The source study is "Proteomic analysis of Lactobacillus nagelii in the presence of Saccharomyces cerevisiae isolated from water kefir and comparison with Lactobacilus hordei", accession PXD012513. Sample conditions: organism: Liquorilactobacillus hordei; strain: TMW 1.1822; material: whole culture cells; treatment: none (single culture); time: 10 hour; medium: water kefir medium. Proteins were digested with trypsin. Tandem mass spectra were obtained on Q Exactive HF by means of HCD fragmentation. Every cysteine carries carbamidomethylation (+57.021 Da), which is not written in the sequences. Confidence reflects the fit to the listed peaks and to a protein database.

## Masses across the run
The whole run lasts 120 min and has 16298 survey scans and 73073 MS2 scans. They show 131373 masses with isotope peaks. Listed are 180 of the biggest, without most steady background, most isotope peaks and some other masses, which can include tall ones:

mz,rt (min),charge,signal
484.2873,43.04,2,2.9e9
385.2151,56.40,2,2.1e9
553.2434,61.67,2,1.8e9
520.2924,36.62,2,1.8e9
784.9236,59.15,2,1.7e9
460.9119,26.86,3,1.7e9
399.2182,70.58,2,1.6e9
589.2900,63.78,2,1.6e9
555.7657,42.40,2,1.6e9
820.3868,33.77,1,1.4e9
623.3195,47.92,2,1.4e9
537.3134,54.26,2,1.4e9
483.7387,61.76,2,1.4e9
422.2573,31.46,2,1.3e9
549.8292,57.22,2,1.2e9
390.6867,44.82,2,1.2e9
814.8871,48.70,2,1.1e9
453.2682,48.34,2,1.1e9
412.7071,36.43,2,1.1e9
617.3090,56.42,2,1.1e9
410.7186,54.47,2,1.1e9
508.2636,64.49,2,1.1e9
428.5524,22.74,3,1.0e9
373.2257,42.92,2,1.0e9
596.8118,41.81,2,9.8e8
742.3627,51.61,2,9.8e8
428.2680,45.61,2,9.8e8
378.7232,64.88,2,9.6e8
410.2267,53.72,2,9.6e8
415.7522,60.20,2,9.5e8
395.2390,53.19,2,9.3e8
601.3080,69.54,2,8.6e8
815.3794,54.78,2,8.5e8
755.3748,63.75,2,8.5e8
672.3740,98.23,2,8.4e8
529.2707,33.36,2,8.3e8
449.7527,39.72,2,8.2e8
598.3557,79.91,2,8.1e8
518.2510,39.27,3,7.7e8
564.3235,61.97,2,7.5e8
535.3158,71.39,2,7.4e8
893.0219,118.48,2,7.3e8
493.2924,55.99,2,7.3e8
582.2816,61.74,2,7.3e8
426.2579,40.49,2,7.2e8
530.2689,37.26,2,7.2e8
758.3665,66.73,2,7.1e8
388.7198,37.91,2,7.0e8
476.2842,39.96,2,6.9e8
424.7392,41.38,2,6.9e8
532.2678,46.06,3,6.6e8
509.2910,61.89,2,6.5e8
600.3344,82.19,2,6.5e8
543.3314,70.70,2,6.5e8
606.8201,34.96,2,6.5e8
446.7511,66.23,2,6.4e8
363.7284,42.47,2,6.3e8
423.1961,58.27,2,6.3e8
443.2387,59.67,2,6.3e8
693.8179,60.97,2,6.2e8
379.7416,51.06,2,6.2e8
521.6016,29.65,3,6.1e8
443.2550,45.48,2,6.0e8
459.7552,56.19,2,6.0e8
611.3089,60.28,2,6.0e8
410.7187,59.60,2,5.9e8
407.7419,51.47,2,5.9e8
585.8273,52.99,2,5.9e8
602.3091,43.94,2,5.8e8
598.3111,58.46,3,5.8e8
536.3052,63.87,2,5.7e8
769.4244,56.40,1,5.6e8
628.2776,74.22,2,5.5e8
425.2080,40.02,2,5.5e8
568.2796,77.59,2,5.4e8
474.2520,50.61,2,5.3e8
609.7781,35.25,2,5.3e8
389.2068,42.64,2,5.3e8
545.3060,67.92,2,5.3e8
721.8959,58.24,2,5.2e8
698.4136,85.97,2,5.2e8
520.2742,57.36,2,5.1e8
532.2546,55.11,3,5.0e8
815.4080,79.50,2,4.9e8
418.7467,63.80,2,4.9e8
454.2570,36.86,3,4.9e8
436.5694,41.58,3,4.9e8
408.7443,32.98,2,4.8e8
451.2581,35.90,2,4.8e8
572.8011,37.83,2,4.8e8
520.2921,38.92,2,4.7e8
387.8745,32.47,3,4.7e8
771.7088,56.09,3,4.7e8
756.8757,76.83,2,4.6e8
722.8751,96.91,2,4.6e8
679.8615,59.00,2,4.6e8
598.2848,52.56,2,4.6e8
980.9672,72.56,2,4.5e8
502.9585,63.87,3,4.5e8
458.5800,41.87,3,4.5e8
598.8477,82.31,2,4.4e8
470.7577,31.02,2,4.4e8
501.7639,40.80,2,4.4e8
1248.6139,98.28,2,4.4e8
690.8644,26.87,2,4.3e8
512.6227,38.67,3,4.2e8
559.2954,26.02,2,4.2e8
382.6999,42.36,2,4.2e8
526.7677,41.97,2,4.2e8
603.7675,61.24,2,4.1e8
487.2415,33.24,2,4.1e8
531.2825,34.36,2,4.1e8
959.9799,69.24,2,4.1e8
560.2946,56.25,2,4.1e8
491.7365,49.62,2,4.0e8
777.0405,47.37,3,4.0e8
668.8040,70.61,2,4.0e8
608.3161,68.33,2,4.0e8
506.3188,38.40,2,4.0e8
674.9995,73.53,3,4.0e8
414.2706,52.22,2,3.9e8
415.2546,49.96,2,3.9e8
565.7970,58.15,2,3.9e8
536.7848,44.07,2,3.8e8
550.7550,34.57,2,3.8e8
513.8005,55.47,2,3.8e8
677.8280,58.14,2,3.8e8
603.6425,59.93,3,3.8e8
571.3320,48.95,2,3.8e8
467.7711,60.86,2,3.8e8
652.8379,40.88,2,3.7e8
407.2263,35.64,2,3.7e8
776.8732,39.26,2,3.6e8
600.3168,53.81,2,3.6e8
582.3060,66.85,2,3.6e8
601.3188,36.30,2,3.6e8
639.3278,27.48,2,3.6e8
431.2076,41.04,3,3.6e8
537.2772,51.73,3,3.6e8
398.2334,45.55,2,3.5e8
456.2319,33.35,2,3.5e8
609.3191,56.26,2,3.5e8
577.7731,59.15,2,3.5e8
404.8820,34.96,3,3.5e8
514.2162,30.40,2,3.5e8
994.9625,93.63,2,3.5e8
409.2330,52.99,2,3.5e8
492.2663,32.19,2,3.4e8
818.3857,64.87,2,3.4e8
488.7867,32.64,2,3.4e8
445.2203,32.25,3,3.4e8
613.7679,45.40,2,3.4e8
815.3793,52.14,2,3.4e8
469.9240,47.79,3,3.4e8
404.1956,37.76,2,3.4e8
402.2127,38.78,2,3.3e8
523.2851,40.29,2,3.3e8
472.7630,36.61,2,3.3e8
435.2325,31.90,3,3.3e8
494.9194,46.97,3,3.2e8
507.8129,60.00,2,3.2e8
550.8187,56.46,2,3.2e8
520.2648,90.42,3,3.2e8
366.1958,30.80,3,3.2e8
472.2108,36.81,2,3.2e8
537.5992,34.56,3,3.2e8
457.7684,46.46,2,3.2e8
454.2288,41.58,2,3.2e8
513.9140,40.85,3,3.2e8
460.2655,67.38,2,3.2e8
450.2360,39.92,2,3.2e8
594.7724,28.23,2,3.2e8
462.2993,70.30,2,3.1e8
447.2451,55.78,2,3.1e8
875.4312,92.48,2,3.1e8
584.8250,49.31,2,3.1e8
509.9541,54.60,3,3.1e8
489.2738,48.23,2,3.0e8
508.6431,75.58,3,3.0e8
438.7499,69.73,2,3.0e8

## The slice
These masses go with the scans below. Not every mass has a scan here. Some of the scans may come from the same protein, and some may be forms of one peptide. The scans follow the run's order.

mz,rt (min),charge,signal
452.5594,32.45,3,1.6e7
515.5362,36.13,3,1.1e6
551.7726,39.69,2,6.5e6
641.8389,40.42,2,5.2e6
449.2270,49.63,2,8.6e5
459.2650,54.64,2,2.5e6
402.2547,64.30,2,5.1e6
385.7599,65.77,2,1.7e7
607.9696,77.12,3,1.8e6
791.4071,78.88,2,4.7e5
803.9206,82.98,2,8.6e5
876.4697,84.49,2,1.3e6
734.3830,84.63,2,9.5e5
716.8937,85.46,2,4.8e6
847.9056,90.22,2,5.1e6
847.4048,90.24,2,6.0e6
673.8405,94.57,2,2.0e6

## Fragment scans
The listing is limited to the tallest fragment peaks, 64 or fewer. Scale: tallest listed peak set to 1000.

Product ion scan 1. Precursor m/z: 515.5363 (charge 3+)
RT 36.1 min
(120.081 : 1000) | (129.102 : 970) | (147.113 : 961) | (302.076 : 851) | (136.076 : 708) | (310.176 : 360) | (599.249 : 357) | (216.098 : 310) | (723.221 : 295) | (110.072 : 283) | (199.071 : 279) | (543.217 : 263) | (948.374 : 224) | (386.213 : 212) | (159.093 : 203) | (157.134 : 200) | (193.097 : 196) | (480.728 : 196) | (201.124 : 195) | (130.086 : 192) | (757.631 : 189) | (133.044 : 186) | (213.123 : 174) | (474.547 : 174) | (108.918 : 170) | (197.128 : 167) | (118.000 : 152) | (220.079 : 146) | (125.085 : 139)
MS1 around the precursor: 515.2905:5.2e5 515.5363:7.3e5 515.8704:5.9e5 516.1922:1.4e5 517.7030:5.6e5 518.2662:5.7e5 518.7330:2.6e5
Putative peptide: NESEHSDFCEYK [probable, 90%]
Protein: Uncharacterized protein (BSQ49_05030, A0A3Q8CC04, Liquorilactobacillus hordei)
Explained peaks: 110.072 [Imm-H], 120.081 [Imm-F], 129.102 [y1-H2O], 130.086 [y1-NH3], 133.044 [Imm-C(cam)], 136.076 [Imm-Y], 147.113 [y1], 216.098 [a2], 310.176 [y2], 543.217 [y8++], 599.249 [y4], 948.374 [y7]

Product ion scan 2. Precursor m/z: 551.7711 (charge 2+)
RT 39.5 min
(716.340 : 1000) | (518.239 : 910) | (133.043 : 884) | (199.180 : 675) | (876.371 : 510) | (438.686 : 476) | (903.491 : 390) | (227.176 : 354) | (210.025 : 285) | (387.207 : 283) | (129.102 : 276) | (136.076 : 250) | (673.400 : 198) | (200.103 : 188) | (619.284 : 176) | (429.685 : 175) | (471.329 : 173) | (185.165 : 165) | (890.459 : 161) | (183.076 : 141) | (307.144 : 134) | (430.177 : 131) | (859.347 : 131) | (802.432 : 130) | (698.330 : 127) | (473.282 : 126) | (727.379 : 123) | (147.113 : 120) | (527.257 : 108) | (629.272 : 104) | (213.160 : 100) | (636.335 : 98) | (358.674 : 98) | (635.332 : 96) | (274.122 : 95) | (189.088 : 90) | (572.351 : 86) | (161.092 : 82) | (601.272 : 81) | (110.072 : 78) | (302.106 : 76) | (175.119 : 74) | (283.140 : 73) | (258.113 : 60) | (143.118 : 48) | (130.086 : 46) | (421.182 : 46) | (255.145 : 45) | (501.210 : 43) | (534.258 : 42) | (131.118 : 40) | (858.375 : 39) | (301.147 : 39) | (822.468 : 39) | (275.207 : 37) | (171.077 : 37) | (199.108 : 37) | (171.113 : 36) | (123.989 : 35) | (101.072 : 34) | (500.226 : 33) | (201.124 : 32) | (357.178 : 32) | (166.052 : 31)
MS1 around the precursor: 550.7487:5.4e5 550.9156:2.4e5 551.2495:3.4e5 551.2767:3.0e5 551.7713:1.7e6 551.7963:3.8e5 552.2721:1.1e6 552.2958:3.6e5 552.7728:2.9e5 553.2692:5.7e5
Putative peptide: LLCPTPNCK [confident, 99%]
Protein: Uncharacterized protein (BSQ49_05030, A0A3Q8CC04, Liquorilactobacillus hordei)
Explained peaks: 129.102 [y1-H2O], 130.086 [y1-NH3], 133.043 [Imm-C(cam)], 147.113 [y1], 171.113 [internal PT-CO], 199.108 [internal PT], 199.180 [a2], 227.176 [b2], 274.122 [internal LC], 307.144 [y2], 358.674 [y6++], 387.207 [b3], 429.685 [y7-H2O++], 430.177 [y7-NH3++], 438.686 [y7++], 500.226 [y4-H2O], 501.210 [y4-NH3], 518.239 [y4], 601.272 [y5-H2O], 619.284 [y5], 698.330 [y6-H2O], 716.340 [y6], 859.347 [y7-NH3], 876.371 [y7]

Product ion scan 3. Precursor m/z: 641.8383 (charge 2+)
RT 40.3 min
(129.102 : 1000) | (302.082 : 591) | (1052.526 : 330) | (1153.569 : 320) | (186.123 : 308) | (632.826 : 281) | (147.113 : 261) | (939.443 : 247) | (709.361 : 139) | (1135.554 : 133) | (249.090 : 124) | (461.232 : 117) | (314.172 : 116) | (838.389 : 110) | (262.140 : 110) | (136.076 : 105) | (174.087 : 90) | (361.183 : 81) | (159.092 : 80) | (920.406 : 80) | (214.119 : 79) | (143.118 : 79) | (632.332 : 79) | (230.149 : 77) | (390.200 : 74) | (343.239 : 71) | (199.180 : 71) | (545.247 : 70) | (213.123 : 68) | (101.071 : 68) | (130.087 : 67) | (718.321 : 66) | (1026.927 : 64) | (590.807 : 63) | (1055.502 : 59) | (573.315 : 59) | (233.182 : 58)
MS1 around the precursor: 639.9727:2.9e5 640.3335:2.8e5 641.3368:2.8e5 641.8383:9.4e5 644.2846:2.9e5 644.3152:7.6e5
Putative peptide: KTLTEFTAQDK at M+1 [confident, 99%]
Protein: Uncharacterized protein (BSQ49_05030, A0A3Q8CC04, Liquorilactobacillus hordei)
Explained peaks: 101.071 [Imm-Q], 129.102 [y1-H2O], 130.087 [y1-NH3], 147.113 [y1], 213.123 [b2-NH3], 230.149 [b2], 262.140 [y2], 343.239 [b3], 390.200 [y3], 461.232 [y4], 545.247 [y5-NH3], 573.315 [b5], 632.332 [precursor-H2O++], 632.826 [precursor-NH3++], 709.361 [y6], 838.389 [y7], 939.443 [y8], 1052.526 [y9], 1135.554 [b10], 1153.569 [y10]

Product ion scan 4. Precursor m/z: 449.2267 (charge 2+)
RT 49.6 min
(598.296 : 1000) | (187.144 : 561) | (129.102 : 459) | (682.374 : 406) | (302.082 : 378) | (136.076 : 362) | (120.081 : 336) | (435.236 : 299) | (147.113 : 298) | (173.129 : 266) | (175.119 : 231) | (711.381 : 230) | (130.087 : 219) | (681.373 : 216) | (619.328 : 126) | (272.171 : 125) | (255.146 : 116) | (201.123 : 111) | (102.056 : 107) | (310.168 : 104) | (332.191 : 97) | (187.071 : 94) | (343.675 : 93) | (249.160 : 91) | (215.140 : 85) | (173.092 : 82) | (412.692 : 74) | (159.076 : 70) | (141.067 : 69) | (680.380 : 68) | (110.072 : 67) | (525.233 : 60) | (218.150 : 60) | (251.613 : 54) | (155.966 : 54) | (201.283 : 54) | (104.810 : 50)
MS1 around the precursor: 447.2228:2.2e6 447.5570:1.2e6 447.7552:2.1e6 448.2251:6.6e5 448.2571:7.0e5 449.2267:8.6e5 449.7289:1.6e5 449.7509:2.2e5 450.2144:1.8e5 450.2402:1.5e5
Putative peptide: ADIYYPR [confident, 99%]
Protein: Alpha/beta hydrolase fold-3 domain-containing protein (BSQ49_09985, A0A3Q8CMI8, Liquorilactobacillus hordei)
Explained peaks: 136.076 [Imm-Y], 159.076 [a2], 175.119 [y1], 187.071 [b2], 255.146 [y2-NH3], 272.171 [y2], 435.236 [y3], 598.296 [y4], 711.381 [y5]

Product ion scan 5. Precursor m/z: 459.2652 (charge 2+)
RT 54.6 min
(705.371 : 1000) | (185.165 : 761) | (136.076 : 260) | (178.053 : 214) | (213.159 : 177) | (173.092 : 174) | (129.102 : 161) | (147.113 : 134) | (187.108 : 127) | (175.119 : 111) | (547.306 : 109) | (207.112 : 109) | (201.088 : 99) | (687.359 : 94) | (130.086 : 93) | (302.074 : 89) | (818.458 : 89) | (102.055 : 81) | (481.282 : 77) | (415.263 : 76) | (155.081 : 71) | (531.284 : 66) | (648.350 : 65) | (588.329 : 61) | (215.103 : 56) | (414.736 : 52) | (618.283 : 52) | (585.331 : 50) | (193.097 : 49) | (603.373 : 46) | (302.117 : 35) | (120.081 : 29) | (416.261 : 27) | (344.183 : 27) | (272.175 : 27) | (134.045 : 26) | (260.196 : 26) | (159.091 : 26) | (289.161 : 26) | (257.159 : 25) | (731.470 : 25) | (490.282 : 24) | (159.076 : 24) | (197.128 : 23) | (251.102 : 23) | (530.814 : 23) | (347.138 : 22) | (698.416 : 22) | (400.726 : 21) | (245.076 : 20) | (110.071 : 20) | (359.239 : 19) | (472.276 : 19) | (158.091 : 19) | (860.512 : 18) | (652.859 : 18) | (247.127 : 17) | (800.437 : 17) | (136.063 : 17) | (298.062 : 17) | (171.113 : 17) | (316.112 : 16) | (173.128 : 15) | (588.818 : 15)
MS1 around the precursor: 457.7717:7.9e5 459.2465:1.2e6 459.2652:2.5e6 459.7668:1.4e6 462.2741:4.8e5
Putative peptide: VIGTGMIAR [confident, 99%]
Protein: Sodium:proton antiporter (BSQ49_05930, A0A3S6QP72, Liquorilactobacillus hordei)
Explained peaks: 158.091 [y1-NH3], 159.076 [internal GT], 171.113 [internal IG], 175.119 [y1], 185.165 [a2], 213.159 [b2], 344.183 [y7-H2O++], 347.138 [internal GTGM], 359.239 [y3], 400.726 [y8-H2O++], 490.282 [y4], 547.306 [y5], 648.350 [y6], 687.359 [y7-H2O], 705.371 [y7], 800.437 [y8-H2O], 818.458 [y8]

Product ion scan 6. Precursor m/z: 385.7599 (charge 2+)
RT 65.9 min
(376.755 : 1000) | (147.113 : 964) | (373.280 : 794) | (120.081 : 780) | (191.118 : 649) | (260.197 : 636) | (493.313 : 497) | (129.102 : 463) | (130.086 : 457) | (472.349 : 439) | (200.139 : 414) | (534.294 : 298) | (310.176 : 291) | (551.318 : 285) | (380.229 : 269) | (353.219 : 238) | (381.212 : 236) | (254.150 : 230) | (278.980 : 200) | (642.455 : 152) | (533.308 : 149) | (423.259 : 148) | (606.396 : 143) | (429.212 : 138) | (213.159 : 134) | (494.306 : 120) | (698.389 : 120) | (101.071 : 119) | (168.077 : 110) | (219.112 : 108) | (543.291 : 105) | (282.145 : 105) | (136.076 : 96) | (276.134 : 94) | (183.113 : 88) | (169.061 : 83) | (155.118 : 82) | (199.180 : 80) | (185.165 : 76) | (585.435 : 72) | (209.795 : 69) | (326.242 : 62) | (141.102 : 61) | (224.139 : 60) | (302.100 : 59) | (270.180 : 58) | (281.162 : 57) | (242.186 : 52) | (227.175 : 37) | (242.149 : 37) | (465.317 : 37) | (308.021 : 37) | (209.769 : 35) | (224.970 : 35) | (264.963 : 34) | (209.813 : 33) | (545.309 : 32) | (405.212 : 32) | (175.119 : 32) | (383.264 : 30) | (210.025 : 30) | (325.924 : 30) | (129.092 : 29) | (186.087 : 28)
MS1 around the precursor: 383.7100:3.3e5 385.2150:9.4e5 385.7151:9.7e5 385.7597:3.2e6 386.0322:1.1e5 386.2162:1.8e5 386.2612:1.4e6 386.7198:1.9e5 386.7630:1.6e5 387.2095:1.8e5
Putative peptide: QGIVLIK [likely, 75%]
Explained peaks: 101.071 [a1], 129.102 [y1-H2O], 130.086 [y1-NH3], 147.113 [y1], 168.077 [b2-H2O], 169.061 [b2-NH3], 185.165 [internal IV-CO], 186.087 [b2], 199.180 [internal LI-CO], 213.159 [internal IV], 227.175 [internal LI], 242.186 [y2-H2O], 260.197 [y2], 270.180 [internal GIV], 281.162 [b3-H2O], 282.145 [b3-NH3], 326.242 [internal IVL], 373.280 [y3], 376.755 [precursor-H2O++], 380.229 [b4-H2O], 381.212 [b4-NH3], 383.264 [internal GIVL], 472.349 [y4], 493.313 [b5-H2O], 585.435 [y5], 606.396 [b6-H2O], 642.455 [y6]

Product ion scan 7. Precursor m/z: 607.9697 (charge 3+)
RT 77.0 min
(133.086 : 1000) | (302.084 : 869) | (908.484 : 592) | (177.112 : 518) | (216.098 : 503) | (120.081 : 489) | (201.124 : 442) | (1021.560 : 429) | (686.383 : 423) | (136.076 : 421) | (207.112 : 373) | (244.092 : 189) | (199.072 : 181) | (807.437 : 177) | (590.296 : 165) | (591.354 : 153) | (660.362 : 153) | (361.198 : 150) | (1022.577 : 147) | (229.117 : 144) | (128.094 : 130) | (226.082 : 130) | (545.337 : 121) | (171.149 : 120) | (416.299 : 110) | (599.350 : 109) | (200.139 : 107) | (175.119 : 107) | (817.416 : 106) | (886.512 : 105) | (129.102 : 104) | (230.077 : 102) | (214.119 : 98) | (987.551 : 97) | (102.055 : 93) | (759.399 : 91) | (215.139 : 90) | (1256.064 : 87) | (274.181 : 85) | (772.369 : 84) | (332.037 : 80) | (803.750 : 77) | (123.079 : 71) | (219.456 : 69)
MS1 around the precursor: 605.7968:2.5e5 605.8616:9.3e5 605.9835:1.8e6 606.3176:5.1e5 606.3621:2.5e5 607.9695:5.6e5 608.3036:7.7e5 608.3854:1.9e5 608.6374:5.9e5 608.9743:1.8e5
Putative peptide: NEDNNTLLTFDEIRK [confident, 99%]
Protein: Uncharacterized protein (BSQ49_05030, A0A3Q8CC04, Liquorilactobacillus hordei)
Explained peaks: 102.055 [Imm-E], 120.081 [Imm-F], 129.102 [y1-H2O], 200.139 [y3-NH3++], 216.098 [a2], 226.082 [b2-H2O], 244.092 [b2], 416.299 [y3], 545.337 [y4], 660.362 [y5], 807.437 [y6], 908.484 [y7], 1021.560 [y8]

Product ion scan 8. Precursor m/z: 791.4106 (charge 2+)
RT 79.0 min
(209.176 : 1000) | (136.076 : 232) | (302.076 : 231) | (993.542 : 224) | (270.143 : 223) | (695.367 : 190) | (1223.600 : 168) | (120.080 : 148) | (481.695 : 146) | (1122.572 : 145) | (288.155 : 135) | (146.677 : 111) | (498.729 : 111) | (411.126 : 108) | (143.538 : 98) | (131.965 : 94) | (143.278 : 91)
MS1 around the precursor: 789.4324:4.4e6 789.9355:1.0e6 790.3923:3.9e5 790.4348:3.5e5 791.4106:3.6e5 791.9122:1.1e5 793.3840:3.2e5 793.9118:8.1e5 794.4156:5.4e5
Putative peptide: SSLATEANIANYVTK [probable, 90%]
Protein: Alpha/beta hydrolase fold-3 domain-containing protein (BSQ49_09985, A0A3Q8CMI8, Liquorilactobacillus hordei)
Explained peaks: 136.076 [Imm-Y], 270.143 [b3-H2O], 288.155 [b3], 695.367 [y6], 993.542 [y9], 1122.572 [y10]

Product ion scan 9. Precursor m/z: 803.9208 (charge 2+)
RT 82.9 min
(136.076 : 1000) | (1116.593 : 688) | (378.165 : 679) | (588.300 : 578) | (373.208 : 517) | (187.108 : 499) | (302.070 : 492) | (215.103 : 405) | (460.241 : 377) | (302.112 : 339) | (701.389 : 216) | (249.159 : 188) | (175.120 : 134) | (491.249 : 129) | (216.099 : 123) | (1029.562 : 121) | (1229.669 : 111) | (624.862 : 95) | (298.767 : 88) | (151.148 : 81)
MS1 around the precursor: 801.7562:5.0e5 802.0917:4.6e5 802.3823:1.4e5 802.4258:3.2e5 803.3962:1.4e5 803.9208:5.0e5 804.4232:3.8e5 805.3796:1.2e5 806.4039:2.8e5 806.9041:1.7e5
Putative peptide: DVYLSSQILGASPEK [confident, 99%]
Protein: Flagellar secretion chaperone FliS (BSQ49_10755, A0A3Q8CAB4, Liquorilactobacillus hordei)
Explained peaks: 136.076 [Imm-Y], 187.108 [a2], 215.103 [b2], 216.099 [internal SQ], 373.208 [y3], 378.165 [b3], 460.241 [y4], 491.249 [b4], 588.300 [y6], 701.389 [y7], 1029.562 [y10], 1116.593 [y11], 1229.669 [y12]

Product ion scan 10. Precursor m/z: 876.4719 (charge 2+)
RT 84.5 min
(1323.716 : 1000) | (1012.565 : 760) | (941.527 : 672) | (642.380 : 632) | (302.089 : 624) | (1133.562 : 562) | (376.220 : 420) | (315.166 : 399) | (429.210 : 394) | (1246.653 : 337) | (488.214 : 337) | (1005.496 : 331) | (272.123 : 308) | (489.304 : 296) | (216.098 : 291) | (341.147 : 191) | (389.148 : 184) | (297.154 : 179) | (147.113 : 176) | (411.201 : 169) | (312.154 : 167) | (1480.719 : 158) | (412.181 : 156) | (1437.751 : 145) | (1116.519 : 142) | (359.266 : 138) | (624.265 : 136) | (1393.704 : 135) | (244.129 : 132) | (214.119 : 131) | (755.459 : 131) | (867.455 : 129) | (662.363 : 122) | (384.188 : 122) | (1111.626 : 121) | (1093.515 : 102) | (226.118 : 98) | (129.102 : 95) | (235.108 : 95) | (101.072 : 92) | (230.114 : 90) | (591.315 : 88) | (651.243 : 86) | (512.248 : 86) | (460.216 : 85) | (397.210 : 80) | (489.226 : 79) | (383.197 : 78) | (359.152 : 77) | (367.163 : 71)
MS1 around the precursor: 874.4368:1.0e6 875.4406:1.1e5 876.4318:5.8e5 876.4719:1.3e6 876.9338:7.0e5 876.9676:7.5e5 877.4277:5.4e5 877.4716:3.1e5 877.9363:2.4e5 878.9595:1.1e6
Putative peptide: QSVNPDVAGEIPADLVK [probable, 90%]
Protein: Flagellar secretion chaperone FliS (BSQ49_10755, A0A3Q8CAB4, Liquorilactobacillus hordei)
Explained peaks: 101.072 [a1], 129.102 [y1-H2O], 147.113 [y1], 214.119 [internal VN], 216.098 [b2], 297.154 [b3-H2O], 312.154 [internal PDV], 315.166 [b3], 359.266 [y3], 397.210 [internal GEIP], 411.201 [b4-H2O], 412.181 [b4-NH3], 429.210 [b4], 624.265 [b6-NH3], 642.380 [y6], 662.363 [y13++], 755.459 [y7], 867.455 [precursor-H2O++], 941.527 [y9], 1012.565 [y10], 1093.515 [b11-NH3], 1111.626 [y11], 1323.716 [y13], 1437.751 [y14]

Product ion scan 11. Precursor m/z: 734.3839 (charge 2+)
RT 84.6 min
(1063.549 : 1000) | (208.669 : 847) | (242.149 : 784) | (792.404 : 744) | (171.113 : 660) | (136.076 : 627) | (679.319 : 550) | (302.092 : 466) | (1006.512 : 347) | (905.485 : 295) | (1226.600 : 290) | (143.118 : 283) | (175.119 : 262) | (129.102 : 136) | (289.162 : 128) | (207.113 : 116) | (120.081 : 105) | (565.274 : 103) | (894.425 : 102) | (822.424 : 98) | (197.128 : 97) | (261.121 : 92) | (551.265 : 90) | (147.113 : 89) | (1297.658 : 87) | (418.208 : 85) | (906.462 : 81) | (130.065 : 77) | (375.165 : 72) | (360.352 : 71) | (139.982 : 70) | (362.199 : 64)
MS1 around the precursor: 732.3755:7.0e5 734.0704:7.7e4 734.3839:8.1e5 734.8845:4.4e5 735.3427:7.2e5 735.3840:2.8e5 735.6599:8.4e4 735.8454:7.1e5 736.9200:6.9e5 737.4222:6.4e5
Putative peptide: VAAYGTLINFENR [confident, 99%]
Protein: Uncharacterized protein (BSQ49_05030, A0A3Q8CC04, Liquorilactobacillus hordei)
Explained peaks: 120.081 [Imm-F], 136.076 [Imm-Y], 143.118 [a2], 171.113 [b2], 175.119 [y1], 242.149 [b3], 289.162 [y2], 418.208 [y3], 565.274 [y4], 679.319 [y5], 792.404 [y6], 905.485 [y7], 1006.512 [y8], 1063.549 [y9], 1226.600 [y10], 1297.658 [y11]

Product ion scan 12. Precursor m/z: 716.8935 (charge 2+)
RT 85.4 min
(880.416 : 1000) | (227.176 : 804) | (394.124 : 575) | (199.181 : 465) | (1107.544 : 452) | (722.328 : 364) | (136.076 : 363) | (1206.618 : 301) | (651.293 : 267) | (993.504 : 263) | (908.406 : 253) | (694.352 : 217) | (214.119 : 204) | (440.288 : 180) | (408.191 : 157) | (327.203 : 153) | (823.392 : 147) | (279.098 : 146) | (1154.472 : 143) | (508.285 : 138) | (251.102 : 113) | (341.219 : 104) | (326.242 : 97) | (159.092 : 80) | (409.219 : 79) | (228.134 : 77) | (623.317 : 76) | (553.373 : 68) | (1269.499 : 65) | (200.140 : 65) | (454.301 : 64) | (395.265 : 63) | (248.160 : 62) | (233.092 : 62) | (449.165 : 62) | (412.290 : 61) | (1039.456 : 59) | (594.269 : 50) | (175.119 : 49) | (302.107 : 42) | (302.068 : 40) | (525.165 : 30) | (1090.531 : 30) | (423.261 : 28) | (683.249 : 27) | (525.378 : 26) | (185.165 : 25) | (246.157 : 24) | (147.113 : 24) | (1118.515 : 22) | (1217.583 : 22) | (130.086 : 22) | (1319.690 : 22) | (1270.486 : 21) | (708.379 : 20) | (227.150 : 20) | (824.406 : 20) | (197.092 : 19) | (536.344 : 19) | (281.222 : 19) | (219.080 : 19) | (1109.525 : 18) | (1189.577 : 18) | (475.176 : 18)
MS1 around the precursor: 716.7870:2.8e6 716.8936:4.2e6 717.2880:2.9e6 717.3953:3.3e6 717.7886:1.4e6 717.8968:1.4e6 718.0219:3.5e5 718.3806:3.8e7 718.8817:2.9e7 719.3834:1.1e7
Putative peptide: ILVNLGEADVYAR [confident, 99%]
Protein: Uncharacterized protein (BSQ49_05030, A0A3Q8CC04, Liquorilactobacillus hordei)
Explained peaks: 136.076 [Imm-Y], 175.119 [y1], 199.181 [a2], 200.140 [internal NL-CO], 214.119 [internal VN], 227.176 [b2], 228.134 [internal NL], 246.157 [y2], 326.242 [b3], 327.203 [internal LVN], 409.219 [y3], 412.290 [a4], 423.261 [b4-NH3], 440.288 [b4], 508.285 [y4], 525.378 [a5], 536.344 [b5-NH3], 553.373 [b5], 623.317 [y5], 694.352 [y6], 708.379 [precursor-NH3++], 823.392 [y7], 880.416 [y8], 993.504 [y9], 1090.531 [y10-NH3], 1107.544 [y10], 1189.577 [y11-NH3], 1206.618 [y11], 1319.690 [y12]

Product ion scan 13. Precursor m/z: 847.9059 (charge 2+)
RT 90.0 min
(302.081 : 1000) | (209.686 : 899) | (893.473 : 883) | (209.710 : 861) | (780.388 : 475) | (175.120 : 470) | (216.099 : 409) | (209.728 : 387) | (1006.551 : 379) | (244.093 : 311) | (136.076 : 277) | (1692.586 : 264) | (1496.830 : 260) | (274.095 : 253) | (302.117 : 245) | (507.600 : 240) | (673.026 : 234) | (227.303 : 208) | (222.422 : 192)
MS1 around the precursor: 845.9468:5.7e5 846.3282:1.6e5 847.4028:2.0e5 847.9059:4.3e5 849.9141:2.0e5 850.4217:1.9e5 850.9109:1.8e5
Putative peptide: NEDNNTLLTFDEIR at M+1 [probable, 90%]
Protein: Uncharacterized protein (BSQ49_05030, A0A3Q8CC04, Liquorilactobacillus hordei)
Explained peaks: 175.120 [y1], 216.099 [a2], 244.093 [b2], 780.388 [y6], 893.473 [y7], 1006.551 [y8]

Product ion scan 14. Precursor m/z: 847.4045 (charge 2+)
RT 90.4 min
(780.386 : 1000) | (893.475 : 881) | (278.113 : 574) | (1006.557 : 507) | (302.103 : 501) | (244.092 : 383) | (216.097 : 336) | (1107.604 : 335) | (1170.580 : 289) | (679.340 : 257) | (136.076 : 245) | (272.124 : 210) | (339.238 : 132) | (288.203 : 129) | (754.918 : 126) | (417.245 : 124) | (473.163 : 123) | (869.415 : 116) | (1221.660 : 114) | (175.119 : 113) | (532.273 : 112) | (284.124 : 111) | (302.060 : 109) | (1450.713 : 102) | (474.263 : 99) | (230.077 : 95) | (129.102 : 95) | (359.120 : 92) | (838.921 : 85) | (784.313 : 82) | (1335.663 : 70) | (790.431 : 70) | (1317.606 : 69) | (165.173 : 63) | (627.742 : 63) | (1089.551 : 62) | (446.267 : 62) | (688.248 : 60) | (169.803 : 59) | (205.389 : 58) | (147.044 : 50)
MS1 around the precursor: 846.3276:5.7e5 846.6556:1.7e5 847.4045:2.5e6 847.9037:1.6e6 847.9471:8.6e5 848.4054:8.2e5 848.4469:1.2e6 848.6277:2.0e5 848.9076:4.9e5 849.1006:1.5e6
Against scan 7, this peptide measures about 128.09 Da lighter. The peaks in common include scan 7's b2. Shifted by that mass: that scan's y3 to 288.203 (y2 here), y4 to 417.245 (y3 here), y5 to 532.273 (y4 here), y6 to 679.340 (y5 here), y7 to 780.386 (y6 here).
Putative peptide: NEDNNTLLTFDEIR [confident, 99%]
Protein: Uncharacterized protein (BSQ49_05030, A0A3Q8CC04, Liquorilactobacillus hordei)
Explained peaks: 175.119 [y1], 216.097 [a2], 230.077 [internal DN], 244.092 [b2], 288.203 [y2], 359.120 [b3], 417.245 [y3], 473.163 [b4], 532.273 [y4], 679.340 [y5], 688.248 [b6], 780.386 [y6], 784.313 [b7-NH3], 893.475 [y7], 1006.557 [y8], 1107.604 [y9], 1450.713 [y12]

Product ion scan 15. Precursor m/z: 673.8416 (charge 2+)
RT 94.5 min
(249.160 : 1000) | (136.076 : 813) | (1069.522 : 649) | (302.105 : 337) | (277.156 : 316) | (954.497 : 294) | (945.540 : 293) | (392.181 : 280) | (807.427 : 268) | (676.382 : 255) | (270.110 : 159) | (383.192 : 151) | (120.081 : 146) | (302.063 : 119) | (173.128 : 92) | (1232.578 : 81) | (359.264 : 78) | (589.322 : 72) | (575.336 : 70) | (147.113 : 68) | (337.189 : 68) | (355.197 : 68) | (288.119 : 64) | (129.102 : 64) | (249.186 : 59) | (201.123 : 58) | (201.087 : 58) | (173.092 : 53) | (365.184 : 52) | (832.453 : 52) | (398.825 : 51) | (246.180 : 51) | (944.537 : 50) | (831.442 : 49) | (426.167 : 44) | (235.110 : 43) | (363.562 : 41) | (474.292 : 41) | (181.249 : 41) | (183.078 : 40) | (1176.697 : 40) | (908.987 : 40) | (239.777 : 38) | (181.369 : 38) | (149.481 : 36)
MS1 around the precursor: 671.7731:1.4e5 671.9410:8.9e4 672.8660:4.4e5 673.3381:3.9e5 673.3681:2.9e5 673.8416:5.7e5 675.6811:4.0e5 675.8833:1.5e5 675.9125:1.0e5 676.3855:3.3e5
Putative peptide: LYDFMTSELVK at M+1 [confident, 99%]
Protein: Flagellar secretion chaperone FliS (BSQ49_10755, A0A3Q8CAB4, Liquorilactobacillus hordei)
Explained peaks: 120.081 [Imm-F], 129.102 [y1-H2O], 136.076 [Imm-Y], 147.113 [y1], 246.180 [y2], 249.160 [a2], 277.156 [b2], 359.264 [y3], 392.181 [b3], 426.167 [internal YDF], 575.336 [y5], 676.382 [y6], 807.427 [y7], 954.497 [y8], 1069.522 [y9], 1232.578 [y10]

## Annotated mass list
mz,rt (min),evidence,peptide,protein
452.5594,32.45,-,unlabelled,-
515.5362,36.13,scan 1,NESEHSDFCEYK,Uncharacterized protein (A0A3Q8CC04)
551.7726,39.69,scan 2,LLCPTPNCK,Uncharacterized protein (A0A3Q8CC04)
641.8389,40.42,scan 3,KTLTEFTAQDK at M+1,Uncharacterized protein (A0A3Q8CC04)
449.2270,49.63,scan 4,ADIYYPR,Alpha/beta hydrolase fold-3 domain-containing protein (A0A3Q8CMI8)
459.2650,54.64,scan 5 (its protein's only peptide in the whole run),VIGTGMIAR,Sodium:proton antiporter (A0A3S6QP72) (rests on one peptide)
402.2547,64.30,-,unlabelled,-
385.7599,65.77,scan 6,QGIVLIK (uncertain),-
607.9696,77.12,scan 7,NEDNNTLLTFDEIRK,Uncharacterized protein (A0A3Q8CC04)
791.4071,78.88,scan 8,SSLATEANIANYVTK,Alpha/beta hydrolase fold-3 domain-containing protein (A0A3Q8CMI8)
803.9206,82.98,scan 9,DVYLSSQILGASPEK,Flagellar secretion chaperone FliS (A0A3Q8CAB4)
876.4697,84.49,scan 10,QSVNPDVAGEIPADLVK,Flagellar secretion chaperone FliS (A0A3Q8CAB4)
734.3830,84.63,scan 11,VAAYGTLINFENR,Uncharacterized protein (A0A3Q8CC04)
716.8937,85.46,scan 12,ILVNLGEADVYAR,Uncharacterized protein (A0A3Q8CC04)
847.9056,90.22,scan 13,NEDNNTLLTFDEIR at M+1,Uncharacterized protein (A0A3Q8CC04)
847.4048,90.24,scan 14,NEDNNTLLTFDEIR,Uncharacterized protein (A0A3Q8CC04)
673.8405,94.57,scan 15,LYDFMTSELVK at M+1,Flagellar secretion chaperone FliS (A0A3Q8CAB4)

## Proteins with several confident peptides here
- Scans 1, 2, 3, 7, 11, 12, 13 and 14: 7 peptides of Uncharacterized protein (BSQ49_05030, A0A3Q8CC04, Liquorilactobacillus hordei). These scans cover residues 8-22, 33-41, 58-69, 86-98, 162-172 and 242-254 of its 292 residues.
- Scans 4 and 8: 2 peptides of Alpha/beta hydrolase fold-3 domain-containing protein (BSQ49_09985, A0A3Q8CMI8, Liquorilactobacillus hordei). These scans cover residues 73-79 and 246-260 of its 331 residues.
- Scans 9, 10 and 15: 3 peptides of Flagellar secretion chaperone FliS (BSQ49_10755, A0A3Q8CAB4, Liquorilactobacillus hordei). These scans cover residues 10-24 and 68-95 of its 129 residues.